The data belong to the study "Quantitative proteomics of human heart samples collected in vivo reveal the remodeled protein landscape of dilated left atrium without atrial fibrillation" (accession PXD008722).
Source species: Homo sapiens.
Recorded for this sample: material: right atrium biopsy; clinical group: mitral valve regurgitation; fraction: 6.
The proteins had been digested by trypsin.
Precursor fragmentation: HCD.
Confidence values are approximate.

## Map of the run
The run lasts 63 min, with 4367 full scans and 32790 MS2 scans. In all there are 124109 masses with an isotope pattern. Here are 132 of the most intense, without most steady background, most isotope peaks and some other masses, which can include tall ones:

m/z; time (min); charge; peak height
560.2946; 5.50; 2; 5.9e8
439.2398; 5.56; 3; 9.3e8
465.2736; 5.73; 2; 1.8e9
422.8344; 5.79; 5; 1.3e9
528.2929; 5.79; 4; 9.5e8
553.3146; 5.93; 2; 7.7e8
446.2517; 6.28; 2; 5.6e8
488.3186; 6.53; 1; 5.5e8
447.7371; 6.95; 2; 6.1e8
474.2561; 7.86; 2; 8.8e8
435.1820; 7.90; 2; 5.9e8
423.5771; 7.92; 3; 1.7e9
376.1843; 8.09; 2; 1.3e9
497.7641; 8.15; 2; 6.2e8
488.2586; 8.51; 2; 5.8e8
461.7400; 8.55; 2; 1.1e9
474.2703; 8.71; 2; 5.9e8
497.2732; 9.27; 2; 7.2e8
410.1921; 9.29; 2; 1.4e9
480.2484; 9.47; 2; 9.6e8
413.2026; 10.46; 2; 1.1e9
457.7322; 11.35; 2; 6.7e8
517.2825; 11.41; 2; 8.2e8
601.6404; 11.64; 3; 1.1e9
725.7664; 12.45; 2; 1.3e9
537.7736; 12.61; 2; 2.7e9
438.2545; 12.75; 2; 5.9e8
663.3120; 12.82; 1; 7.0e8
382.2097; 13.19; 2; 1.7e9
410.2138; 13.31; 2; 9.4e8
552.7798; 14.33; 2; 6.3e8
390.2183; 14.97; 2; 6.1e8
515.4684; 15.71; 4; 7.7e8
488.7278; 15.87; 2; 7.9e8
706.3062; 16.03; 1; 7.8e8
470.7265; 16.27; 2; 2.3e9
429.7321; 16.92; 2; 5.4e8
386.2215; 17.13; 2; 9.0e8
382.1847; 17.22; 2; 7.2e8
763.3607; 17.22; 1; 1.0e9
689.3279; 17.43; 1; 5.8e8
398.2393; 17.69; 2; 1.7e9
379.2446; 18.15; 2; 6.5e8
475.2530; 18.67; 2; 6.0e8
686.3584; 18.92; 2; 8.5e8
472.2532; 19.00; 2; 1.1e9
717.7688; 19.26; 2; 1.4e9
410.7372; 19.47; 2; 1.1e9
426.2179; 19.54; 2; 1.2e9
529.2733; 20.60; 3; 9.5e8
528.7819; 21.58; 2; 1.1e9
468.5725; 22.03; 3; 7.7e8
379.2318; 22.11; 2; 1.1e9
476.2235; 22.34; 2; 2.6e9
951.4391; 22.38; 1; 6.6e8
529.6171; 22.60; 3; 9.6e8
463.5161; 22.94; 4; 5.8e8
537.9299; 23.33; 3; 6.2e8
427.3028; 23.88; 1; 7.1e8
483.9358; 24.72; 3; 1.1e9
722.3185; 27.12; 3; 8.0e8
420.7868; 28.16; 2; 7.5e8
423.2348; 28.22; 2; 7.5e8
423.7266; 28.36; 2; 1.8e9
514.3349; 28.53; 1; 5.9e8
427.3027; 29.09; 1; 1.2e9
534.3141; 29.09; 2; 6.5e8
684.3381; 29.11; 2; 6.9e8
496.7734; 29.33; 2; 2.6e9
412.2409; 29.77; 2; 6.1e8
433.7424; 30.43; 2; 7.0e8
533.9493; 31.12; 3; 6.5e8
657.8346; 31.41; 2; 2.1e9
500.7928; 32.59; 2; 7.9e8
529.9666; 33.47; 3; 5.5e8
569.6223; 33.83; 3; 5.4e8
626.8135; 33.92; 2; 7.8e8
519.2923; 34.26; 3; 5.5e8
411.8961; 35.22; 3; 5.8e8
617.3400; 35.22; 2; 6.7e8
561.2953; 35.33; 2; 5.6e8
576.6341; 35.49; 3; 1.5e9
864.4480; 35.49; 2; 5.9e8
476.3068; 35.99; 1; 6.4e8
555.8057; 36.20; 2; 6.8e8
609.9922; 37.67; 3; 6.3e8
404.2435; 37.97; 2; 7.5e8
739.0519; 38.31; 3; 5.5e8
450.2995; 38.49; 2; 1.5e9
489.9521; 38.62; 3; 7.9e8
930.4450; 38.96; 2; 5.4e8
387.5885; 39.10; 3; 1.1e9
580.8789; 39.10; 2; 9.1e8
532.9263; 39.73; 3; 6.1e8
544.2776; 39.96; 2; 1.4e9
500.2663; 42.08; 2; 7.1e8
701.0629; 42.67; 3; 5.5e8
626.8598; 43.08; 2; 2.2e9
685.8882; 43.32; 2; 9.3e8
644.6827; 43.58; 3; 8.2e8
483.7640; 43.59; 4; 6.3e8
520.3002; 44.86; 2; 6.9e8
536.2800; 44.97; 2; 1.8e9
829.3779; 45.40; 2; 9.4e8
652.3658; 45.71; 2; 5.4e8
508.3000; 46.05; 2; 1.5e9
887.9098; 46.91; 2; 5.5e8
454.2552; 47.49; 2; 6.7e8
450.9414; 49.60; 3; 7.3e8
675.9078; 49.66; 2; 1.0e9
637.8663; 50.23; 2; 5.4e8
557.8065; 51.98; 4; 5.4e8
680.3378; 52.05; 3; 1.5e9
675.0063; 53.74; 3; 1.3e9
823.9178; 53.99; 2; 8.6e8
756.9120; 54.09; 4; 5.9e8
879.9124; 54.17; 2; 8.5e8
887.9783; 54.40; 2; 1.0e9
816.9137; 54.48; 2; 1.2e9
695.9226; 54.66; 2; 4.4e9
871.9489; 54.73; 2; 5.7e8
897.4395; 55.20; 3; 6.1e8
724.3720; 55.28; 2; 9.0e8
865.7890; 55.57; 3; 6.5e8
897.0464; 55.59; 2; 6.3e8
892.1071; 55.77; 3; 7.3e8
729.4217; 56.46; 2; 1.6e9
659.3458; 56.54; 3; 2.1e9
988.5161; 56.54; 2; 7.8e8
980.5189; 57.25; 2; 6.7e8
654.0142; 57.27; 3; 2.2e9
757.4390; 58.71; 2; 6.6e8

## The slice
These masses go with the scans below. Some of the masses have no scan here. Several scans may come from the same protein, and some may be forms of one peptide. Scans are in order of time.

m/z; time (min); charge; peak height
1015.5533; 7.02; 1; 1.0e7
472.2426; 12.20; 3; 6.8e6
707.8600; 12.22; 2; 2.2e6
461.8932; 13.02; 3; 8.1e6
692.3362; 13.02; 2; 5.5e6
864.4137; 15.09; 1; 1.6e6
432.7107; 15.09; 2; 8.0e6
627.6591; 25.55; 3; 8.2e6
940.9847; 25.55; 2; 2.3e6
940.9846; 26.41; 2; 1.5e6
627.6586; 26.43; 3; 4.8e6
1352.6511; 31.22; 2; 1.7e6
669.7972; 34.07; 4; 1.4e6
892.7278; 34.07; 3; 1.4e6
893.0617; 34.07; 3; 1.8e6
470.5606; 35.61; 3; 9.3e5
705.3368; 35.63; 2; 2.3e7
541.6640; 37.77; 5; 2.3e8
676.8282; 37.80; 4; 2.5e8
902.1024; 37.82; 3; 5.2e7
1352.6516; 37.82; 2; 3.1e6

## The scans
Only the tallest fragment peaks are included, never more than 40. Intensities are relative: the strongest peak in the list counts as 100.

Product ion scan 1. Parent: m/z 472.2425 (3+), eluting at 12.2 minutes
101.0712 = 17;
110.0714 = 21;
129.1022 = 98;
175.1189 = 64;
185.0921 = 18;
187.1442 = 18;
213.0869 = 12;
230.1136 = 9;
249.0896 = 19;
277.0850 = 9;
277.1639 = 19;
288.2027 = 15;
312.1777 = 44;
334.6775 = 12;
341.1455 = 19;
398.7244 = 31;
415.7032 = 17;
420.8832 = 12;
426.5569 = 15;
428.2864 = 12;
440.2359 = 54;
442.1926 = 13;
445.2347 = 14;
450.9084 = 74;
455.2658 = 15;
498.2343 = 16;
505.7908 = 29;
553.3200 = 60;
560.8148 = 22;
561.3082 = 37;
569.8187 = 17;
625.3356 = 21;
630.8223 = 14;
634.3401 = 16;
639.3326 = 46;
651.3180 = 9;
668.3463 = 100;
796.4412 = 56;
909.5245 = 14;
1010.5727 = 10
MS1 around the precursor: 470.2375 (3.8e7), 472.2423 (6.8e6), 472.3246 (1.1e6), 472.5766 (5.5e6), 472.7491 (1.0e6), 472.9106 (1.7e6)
Annotation: 175.1189 y1 +R, 312.1777 y2 +H, 440.2359 y3 +Q, 553.3200 y4 +L, 277.1639 y4++, 668.3463 y5 +D, 334.6775 y5++, 796.4412 y6 +K, 398.7244 y6++, 909.5245 y7 +I, 455.2658 y7++, 1010.5727 y8 +T, 505.7908 y8++, 569.8187 y9++ +Q, 634.3401 y10++ +E, 277.0850 b2 +M(ox)E, 651.3180 y5-NH3, 560.8148 y9-H2O++, 561.3082 y9-NH3++, 625.3356 y10-H2O++, 213.0869 b2-CH4SO, 341.1455 b3-CH4SO, 442.1926 b4-CH4SO, 249.0896 a2, 450.9084 p-CH4SO+++, 230.1136 int(QT), 101.0712 Imm-Q, 110.0714 Imm-H
Peptide call: M(ox)EQTIKDLQHR - near certain, 99%
Source protein: Myosin-6 (MYH6, P13533) (or a close relative)

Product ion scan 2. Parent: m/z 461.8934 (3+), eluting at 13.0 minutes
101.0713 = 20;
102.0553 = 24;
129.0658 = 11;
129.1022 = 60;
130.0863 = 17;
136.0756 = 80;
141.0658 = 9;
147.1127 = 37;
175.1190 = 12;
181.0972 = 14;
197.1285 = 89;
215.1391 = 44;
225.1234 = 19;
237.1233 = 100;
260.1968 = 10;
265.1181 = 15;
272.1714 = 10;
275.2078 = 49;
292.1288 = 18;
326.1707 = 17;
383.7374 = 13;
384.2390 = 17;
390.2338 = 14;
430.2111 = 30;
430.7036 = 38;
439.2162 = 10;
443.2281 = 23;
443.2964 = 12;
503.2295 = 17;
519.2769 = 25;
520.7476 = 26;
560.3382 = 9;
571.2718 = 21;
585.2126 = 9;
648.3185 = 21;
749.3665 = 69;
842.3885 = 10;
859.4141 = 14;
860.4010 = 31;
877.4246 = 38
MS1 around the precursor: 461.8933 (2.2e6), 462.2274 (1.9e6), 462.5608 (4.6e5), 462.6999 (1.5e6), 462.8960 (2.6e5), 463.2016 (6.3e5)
Annotation: 147.1127 y1 +K, 275.2078 y2 +K, 390.2338 y3 +D, 519.2769 y4 +E, 648.3185 y5 +E, 749.3665 y6 +T, 877.4246 y7 +Q, 439.2162 y7++, 520.7476 y8++ +Y, 571.2718 y9++ +T, 129.1022 y1-H2O, 130.0863 y1-NH3, 859.4141 y7-H2O, 860.4010 y7-NH3, 430.2111 y7-H2O++, 430.7036 y7-NH3++, 225.1234 b2-H2O, 326.1707 b3-H2O, 102.0553 a1, 215.1391 a2, 237.1233 int(TY-CO), 265.1181 int(TY), 292.1288 int(YQ), 101.0713 Imm-Q, 136.0756 Imm-Y
Peptide call: ELTYQTEEDKK - near certain, 99%
Source protein: Myosin-6 (MYH6, P13533)

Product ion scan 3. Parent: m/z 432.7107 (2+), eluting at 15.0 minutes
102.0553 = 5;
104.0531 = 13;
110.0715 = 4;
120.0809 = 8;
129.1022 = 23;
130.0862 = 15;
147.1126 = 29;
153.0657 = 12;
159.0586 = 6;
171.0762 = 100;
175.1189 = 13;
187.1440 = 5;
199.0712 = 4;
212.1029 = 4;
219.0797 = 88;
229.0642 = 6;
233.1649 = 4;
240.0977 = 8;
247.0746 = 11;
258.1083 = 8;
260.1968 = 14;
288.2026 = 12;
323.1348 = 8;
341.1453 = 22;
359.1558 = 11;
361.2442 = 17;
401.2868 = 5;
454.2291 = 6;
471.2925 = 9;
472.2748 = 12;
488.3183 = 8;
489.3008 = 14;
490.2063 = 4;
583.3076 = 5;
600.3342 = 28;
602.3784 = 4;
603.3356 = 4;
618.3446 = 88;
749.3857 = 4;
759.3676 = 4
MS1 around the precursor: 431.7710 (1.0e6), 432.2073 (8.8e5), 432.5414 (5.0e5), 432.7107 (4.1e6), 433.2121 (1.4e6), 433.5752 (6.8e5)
Annotation: 147.1126 y1 +K, 260.1968 y2 +I, 361.2442 y3 +T, 489.3008 y4 +Q, 618.3446 y5 +E, 749.3857 y6 +M, 247.0746 b2 +N(deam)M, 129.1022 y1-H2O, 130.0862 y1-NH3, 471.2925 y4-H2O, 472.2748 y4-NH3, 600.3342 y5-H2O, 229.0642 b2-H2O, 219.0797 a2, 240.0977 int(EQ-H2O), 258.1083 int(EQ), 341.1453 int(EQT-H2O), 359.1558 int(EQT), 102.0553 Imm-E, 104.0531 Imm-M
Peptide call: N(deam)MEQTIK - near certain, 99%
Source protein: Myosin-6 (MYH6, P13533) (or a close relative)

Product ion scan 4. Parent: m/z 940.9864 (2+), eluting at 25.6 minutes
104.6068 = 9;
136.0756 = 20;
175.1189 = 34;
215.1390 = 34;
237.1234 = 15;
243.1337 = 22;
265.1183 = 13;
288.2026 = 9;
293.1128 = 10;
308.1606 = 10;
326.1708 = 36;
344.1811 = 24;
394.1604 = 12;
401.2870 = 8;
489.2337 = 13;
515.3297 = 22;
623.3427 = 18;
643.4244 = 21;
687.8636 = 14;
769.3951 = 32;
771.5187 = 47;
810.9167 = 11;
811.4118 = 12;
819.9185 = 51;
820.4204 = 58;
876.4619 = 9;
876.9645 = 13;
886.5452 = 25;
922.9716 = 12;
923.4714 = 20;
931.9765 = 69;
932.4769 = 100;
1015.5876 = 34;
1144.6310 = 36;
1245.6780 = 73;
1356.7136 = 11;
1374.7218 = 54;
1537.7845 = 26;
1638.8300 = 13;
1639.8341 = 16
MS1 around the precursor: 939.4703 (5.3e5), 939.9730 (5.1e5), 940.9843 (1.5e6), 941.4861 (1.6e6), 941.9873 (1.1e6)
Relative to scan 2, the neutral mass is about 497.30 Da heavier. Shifted by that mass, divided by the ion's charge: scan 2's y7 to 1374.7218 (y11 here), y7++ to 687.8636 (y11++ here), y8++ to 769.3951 (y12++ here), y9++ to 819.9185 (y13++ here).
Annotation: 175.1189 y1 +R, 288.2026 y2 +L, 401.2870 y3 +L, 515.3297 y4 +N, 643.4244 y5 +K, 771.5187 y6 +K, 886.5452 y7 +D, 1015.5876 y8 +E, 1144.6310 y9 +E, 1245.6780 y10 +T, 623.3427 y10++, 1374.7218 y11 +Q(deam), 687.8636 y11++, 1537.7845 y12 +Y, 769.3951 y12++, 1638.8300 y13 +T, 819.9185 y13++, 876.4619 y14++ +L, 243.1337 b2 +EL, 344.1811 b3 +T, 1356.7136 y11-H2O, 810.9167 y13-H2O++, 811.4118 y13-NH3++, 326.1708 b3-H2O, 489.2337 b4-H2O, 215.1390 a2, 931.9765 p-H2O++, 932.4769 p-NH3++, 237.1234 int(TY-CO), 265.1183 int(TY), 293.1128 int(YQ(deam)), 394.1604 int(TYQ(deam)), 136.0756 Imm-Y, 820.4204 y13++ M+1, 876.9645 y14++ M+1, 1639.8341 y13 M+1
Peptide call: ELTYQ(deam)TEEDKKNLLR - near certain, 99%
Source protein: Myosin-6 (MYH6, P13533)

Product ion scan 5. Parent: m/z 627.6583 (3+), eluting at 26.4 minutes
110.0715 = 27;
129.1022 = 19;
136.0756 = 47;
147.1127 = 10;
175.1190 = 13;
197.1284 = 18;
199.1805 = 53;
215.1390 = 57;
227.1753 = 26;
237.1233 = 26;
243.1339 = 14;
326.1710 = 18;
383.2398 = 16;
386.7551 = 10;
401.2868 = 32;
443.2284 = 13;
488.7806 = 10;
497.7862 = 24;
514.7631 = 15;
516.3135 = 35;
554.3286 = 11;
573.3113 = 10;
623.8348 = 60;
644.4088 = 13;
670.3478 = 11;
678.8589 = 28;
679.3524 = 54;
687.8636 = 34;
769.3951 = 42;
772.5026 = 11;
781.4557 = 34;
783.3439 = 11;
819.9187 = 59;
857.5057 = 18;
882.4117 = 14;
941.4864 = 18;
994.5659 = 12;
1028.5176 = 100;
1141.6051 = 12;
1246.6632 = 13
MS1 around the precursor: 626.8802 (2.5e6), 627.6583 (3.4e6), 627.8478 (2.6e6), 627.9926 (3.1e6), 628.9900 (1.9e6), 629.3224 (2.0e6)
The same neutral mass as scan 4, in a different charge state. A modification may sit on another residue here, which would move the fragments between the two sites. The peaks in common include that scan's b2, y1, y3, y11++, y12++ and y13++.
Annotation: 175.1190 y1 +R, 401.2868 y3 +LL, 516.3135 y4 +N(deam), 644.4088 y5 +K, 772.5026 y6 +K, 386.7551 y6++, 573.3113 y9++ +EED, 1246.6632 y10 +T, 623.8348 y10++, 687.8636 y11++ +Q, 769.3951 y12++ +Y, 819.9187 y13++ +T, 243.1339 b2 +EL, 678.8589 y11-H2O++, 679.3524 y11-NH3++, 326.1710 b3-H2O, 215.1390 a2, 199.1805 int(LL-CO), 227.1753 int(LL), 136.0756 Imm-Y
Peptide call: ELTYQTEEDKKN(deam)LLR - near certain, 99%
Source protein: Myosin-6 (MYH6, P13533)

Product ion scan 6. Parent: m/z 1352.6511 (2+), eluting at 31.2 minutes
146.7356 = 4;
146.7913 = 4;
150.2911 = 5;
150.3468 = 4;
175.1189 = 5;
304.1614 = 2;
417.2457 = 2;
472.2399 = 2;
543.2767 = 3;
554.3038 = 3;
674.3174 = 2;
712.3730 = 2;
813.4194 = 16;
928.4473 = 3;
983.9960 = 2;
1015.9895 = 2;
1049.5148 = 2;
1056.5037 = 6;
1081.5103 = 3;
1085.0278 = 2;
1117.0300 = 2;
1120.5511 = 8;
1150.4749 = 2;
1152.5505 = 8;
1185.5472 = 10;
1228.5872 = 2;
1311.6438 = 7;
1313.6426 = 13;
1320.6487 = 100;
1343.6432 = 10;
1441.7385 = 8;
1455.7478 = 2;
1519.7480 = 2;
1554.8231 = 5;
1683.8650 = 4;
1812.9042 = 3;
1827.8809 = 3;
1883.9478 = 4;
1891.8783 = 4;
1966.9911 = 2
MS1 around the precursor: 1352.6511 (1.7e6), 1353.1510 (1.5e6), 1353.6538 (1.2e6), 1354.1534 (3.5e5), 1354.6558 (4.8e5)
Annotation: 175.1189 y1 +R, 304.1614 y2 +E, 417.2457 y3 +L, 554.3038 y4 +H, 712.3730 y6 +SA, 813.4194 y7 +T, 928.4473 y8 +D, 1056.5037 y9 +Q, 1185.5472 y10 +E, 1313.6426 y11 +K, 1441.7385 y12 +K, 1554.8231 y13 +L, 1683.8650 y14 +E, 1812.9042 y15 +E, 1883.9478 y16 +A, 1015.9895 y17++ +M(ox), 1081.5103 y18++ +M, 1117.0300 y19++ +A, 1152.5505 y20++ +A, 472.2399 b5, 543.2767 b6 +A, 674.3174 b7 +M, 1150.4749 b11, 1519.7480 b14 +LKK, 1891.8783 b17 +EQD, 1966.9911 y17-CH4SO, 983.9960 y17-CH4SO++, 1049.5148 y18-CH4SO++, 1085.0278 y19-CH4SO++, 1120.5511 y20-CH4SO++, 1455.7478 b14-CH4SO, 1827.8809 b17-CH4SO, 1320.6487 p-CH4SO++, 1343.6432 p-H2O++
Peptide call: AITDAAMM(ox)AEELKKEQDTSAHLER - near certain, 98%
Source protein: Myosin-6 (MYH6, P13533) (or a close relative)

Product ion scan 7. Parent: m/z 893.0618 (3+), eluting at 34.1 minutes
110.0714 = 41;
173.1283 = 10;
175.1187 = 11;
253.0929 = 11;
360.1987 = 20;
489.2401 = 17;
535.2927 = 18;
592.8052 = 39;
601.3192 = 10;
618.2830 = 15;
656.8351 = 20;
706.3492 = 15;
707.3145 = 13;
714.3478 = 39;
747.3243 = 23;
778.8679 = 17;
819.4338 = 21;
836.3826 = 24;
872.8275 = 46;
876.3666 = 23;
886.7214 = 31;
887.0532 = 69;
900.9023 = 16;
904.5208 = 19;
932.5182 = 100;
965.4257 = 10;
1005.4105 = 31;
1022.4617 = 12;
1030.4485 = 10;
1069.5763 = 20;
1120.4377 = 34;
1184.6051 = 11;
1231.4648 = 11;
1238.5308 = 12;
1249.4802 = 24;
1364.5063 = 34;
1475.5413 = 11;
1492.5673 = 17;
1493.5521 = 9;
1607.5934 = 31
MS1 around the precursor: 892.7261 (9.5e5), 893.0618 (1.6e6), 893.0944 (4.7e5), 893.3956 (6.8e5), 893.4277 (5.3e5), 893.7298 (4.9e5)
Annotation: 175.1187 y1 +R, 360.1987 y3 +GQ, 489.2401 y4 +E, 618.2830 y5 +E, 747.3243 y6 +E, 876.3666 y7 +E, 1005.4105 y8 +E, 1120.4377 y9 +D, 1249.4802 y10 +E, 1364.5063 y11 +D, 1492.5673 y12 +Q, 1607.5934 y13 +D, 872.8275 y14++ +H, 1238.5308 y20++, 706.3492 b6, 819.4338 b7 +L, 932.5182 b8 +I, 1069.5763 b9 +H, 535.2927 b9++, 1184.6051 b10 +D, 592.8052 b10++, 656.8351 b11++ +Q, 714.3478 b12++ +D, 778.8679 b13++ +E, 836.3826 b14++ +D, 900.9023 b15++ +E, 965.4257 b16++ +E, 1231.4648 y10-H2O, 1475.5413 y12-NH3, 173.1283 a2, 904.5208 a8, 886.7214 p-H2O+++, 887.0532 p-NH3+++, 253.0929 int(HD), 110.0714 Imm-H
Peptide call: VTSFRDLIHDQDEDEEEEEGQR as its M+1 isotope - near certain, 99%
Source protein: NSFL1 cofactor p47 (NSFL1C, Q9UNZ2)

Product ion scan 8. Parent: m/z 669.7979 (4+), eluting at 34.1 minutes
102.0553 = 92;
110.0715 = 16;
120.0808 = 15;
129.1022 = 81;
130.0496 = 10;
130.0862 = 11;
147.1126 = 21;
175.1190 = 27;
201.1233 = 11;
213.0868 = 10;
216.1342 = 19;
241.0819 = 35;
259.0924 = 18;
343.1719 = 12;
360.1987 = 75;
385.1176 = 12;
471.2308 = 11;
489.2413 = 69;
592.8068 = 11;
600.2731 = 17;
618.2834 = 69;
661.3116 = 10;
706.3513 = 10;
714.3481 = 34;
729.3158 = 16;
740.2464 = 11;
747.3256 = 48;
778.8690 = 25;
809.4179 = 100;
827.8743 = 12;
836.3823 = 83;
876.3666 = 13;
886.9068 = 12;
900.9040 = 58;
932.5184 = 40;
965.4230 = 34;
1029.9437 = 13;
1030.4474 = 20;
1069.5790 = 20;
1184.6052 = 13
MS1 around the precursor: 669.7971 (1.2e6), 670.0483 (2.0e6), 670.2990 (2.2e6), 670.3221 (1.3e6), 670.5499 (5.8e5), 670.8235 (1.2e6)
Annotation: 175.1190 y1 +R, 360.1987 y3 +GQ, 489.2413 y4 +E, 618.2834 y5 +E, 747.3256 y6 +E, 876.3666 y7 +E, 201.1233 b2 +VT, 706.3513 b6, 932.5184 b8 +LI, 1069.5790 b9 +H, 1184.6052 b10 +D, 592.8068 b10++, 714.3481 b12++ +QD, 778.8690 b13++ +E, 836.3823 b14++ +D, 900.9040 b15++ +E, 965.4230 b16++ +E, 1029.9437 b17++ +E, 343.1719 y3-NH3, 471.2308 y4-H2O, 600.2731 y5-H2O, 729.3158 y6-H2O, 827.8743 b14-NH3++, 241.0819 int(EE-H2O), 259.0924 int(EE), 102.0553 Imm-E, 110.0715 Imm-H, 120.0808 Imm-F, 1030.4474 b17++ M+1
Peptide call: VTSFRDLIHDQDEDEEEEEGQR - near certain, 99%
Source protein: NSFL1 cofactor p47 (NSFL1C, Q9UNZ2)

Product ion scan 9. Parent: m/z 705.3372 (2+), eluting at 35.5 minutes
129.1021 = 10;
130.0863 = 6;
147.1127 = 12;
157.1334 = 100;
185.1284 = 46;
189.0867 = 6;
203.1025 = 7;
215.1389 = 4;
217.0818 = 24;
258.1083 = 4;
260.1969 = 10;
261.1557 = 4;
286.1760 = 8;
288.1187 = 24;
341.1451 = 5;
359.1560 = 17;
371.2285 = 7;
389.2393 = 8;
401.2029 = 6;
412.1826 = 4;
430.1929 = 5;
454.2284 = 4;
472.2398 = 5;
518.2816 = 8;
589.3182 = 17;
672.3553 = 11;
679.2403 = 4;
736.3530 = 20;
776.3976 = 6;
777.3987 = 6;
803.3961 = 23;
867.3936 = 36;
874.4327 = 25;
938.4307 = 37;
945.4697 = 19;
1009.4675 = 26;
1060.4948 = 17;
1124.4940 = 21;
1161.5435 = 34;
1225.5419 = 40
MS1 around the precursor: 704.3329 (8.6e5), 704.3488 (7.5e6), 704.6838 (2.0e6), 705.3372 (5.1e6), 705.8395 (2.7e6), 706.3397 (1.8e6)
Compared with scan 6, the neutral mass is about 1294.63 Da lighter. Shared peaks include that scan's b5. Shifted by that mass: that scan's y12 to 147.1127 (y1 here), y13 to 260.1969 (y2 here), y14 to 389.2393 (y3 here), y15 to 518.2816 (y4 here), y16 to 589.3182 (y5 here).
Annotation: 147.1127 y1 +K, 260.1969 y2 +L, 389.2393 y3 +E, 518.2816 y4 +E, 589.3182 y5 +A, 736.3530 y6 +M(ox), 867.3936 y7 +M, 938.4307 y8 +A, 1009.4675 y9 +A, 1124.4940 y10 +D, 1225.5419 y11 +T, 185.1284 b2 +AI, 286.1760 b3 +T, 401.2029 b4 +D, 472.2398 b5 +A, 129.1021 y1-H2O, 130.0863 y1-NH3, 371.2285 y3-H2O, 672.3553 y6-CH4SO, 803.3961 y7-CH4SO, 874.4327 y8-CH4SO, 945.4697 y9-CH4SO, 1060.4948 y10-CH4SO, 1161.5435 y11-CH4SO, 454.2284 b5-H2O, 157.1334 a2, 189.0867 int(TD-CO), 215.1389 int(IT), 217.0818 int(TD), 258.1083 int(DAA), 288.1187 int(TDA), 359.1560 int(TDAA)
Peptide call: AITDAAMM(ox)AEELK - near certain, 98%
Source protein: Myosin-6 (MYH6, P13533) (or a close relative)

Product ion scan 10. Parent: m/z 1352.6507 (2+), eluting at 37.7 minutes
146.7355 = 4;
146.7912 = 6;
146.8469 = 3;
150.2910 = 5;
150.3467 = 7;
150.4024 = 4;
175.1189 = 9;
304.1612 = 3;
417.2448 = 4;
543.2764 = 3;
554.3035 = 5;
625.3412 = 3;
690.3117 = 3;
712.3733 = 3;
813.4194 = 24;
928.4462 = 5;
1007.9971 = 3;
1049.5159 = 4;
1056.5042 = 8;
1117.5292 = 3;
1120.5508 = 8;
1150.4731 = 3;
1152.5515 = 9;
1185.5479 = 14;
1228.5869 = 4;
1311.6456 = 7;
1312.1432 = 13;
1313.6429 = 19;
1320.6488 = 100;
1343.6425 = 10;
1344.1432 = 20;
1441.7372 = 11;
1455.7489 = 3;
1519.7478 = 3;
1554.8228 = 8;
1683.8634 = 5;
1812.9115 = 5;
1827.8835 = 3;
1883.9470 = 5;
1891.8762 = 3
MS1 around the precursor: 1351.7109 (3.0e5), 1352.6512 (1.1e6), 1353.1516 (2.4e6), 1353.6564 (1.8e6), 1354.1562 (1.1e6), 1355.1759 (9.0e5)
The same precursor as scan 6, but 6 min later. A modification may sit on another residue here, which would move the fragments between the two sites. The peaks in common include scan 6's y10, y11, y12, y13, y14, y15, y16 and y20++.
Annotation: 175.1189 y1 +R, 304.1612 y2 +E, 417.2448 y3 +L, 554.3035 y4 +H, 625.3412 y5 +A, 712.3733 y6 +S, 813.4194 y7 +T, 928.4462 y8 +D, 1056.5042 y9 +Q, 1185.5479 y10 +E, 1313.6429 y11 +K, 1441.7372 y12 +K, 1554.8228 y13 +L, 1683.8634 y14 +E, 1812.9115 y15 +E, 1883.9470 y16 +A, 1007.9971 y17++ +M, 1152.5515 y20++ +AAM(ox), 543.2764 b6, 690.3117 b7 +M(ox), 1150.4731 b11, 1519.7478 b14 +LKK, 1891.8762 b17 +EQD, 1120.5508 y20-CH4SO++, 1455.7489 b14-CH4SO, 1827.8835 b17-CH4SO, 1320.6488 p-CH4SO++, 1343.6425 p-H2O++, 1344.1432 p-NH3++
Peptide call: AITDAAM(ox)MAEELKKEQDTSAHLER - near certain, 99%
Source protein: Myosin-6 (MYH6, P13533) (or a close relative)

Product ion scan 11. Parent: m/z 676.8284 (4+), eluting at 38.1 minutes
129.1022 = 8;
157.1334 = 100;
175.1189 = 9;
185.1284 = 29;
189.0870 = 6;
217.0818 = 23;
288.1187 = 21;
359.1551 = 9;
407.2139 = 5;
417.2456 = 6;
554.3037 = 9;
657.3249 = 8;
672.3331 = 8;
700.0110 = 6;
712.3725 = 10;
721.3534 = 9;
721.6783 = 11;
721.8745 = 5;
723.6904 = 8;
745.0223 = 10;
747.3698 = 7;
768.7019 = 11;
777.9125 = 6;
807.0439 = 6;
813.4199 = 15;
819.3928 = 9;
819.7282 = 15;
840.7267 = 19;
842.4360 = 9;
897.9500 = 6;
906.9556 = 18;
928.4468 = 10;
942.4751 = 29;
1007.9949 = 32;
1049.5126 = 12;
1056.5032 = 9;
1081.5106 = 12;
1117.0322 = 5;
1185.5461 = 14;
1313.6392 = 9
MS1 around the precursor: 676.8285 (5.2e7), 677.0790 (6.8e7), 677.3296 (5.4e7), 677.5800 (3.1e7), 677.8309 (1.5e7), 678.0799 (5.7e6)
Same neutral mass as scan 10, in a different charge state and at about the same time. Shared peaks include that scan's y4, y6, y7, y8, y9, y10, y11 and y17++.
Annotation: 175.1189 y1 +R, 417.2456 y3 +LE, 554.3037 y4 +H, 712.3725 y6 +SA, 813.4199 y7 +T, 407.2139 y7++, 928.4468 y8 +D, 1056.5032 y9 +Q, 1185.5461 y10 +E, 1313.6392 y11 +K, 657.3249 y11++, 777.9125 y13++ +LK, 842.4360 y14++ +E, 906.9556 y15++ +E, 942.4751 y16++ +A, 1007.9949 y17++ +M, 672.3331 y17+++, 1081.5106 y18++ +M(ox), 1117.0322 y19++ +A, 745.0223 y19+++, 768.7019 y20+++ +A, 807.0439 y21+++ +D, 840.7267 y22+++ +T, 185.1284 b2 +AI, 897.9500 y15-H2O++, 1049.5126 y18-CH4SO++, 157.1334 a2, 189.0870 int(TS), 217.0818 int(TD), 288.1187 int(TDA), 359.1551 int(TDAA)
Peptide call: AITDAAM(ox)MAEELKKEQDTSAHLER - very likely, 90%; AITDAAMM(ox)AEELKKEQDTSAHLER - long shot, 5%
The site of the modification is ambiguous.
Source protein: Myosin-6 (MYH6, P13533) (or a close relative)

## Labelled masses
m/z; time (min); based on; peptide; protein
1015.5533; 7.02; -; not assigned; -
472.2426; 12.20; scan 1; M(ox)EQTIKDLQHR; MYH6 (or a close relative)
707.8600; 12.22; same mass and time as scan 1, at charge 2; M(ox)EQTIKDLQHR; MYH6 (or a close relative)
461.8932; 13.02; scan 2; ELTYQTEEDKK; MYH6
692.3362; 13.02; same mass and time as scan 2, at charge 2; ELTYQTEEDKK; MYH6
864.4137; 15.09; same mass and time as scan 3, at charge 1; N(deam)MEQTIK; MYH6 (or a close relative)
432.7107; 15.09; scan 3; N(deam)MEQTIK; MYH6 (or a close relative)
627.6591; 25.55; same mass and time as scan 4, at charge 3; ELTYQ(deam)TEEDKKNLLR; MYH6
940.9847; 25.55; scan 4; ELTYQ(deam)TEEDKKNLLR; MYH6
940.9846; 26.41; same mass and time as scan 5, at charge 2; ELTYQTEEDKKN(deam)LLR; MYH6
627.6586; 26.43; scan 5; ELTYQTEEDKKN(deam)LLR; MYH6
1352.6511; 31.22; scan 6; AITDAAMM(ox)AEELKKEQDTSAHLER; MYH6 (or a close relative)
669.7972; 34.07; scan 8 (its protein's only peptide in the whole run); VTSFRDLIHDQDEDEEEEEGQR; NSFL1C (rests on one peptide)
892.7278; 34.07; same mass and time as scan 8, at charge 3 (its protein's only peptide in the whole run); VTSFRDLIHDQDEDEEEEEGQR; NSFL1C (rests on one peptide)
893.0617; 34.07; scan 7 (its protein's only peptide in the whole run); VTSFRDLIHDQDEDEEEEEGQR as its M+1 isotope; NSFL1C (rests on one peptide)
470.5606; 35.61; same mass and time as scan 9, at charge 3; AITDAAMM(ox)AEELK; MYH6 (or a close relative)
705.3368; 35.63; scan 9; AITDAAMM(ox)AEELK; MYH6 (or a close relative)
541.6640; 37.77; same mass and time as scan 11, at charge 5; AITDAAM(ox)MAEELKKEQDTSAHLER (site uncertain); MYH6 (or a close relative)
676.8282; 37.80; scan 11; AITDAAM(ox)MAEELKKEQDTSAHLER (site uncertain); MYH6 (or a close relative)
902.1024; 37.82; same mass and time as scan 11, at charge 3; AITDAAM(ox)MAEELKKEQDTSAHLER (site uncertain); MYH6 (or a close relative)
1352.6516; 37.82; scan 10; AITDAAM(ox)MAEELKKEQDTSAHLER; MYH6 (or a close relative)

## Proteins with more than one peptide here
- Scans 1, 2, 3, 4, 5, 6, 9, 10 and 11: 6 peptides of Myosin-6 (MYH6, P13533). These scans cover residues 1760-1783, 1787-1798 and 1851-1865 of its 1939 residues. 4 of the peptides could also come from a close relative.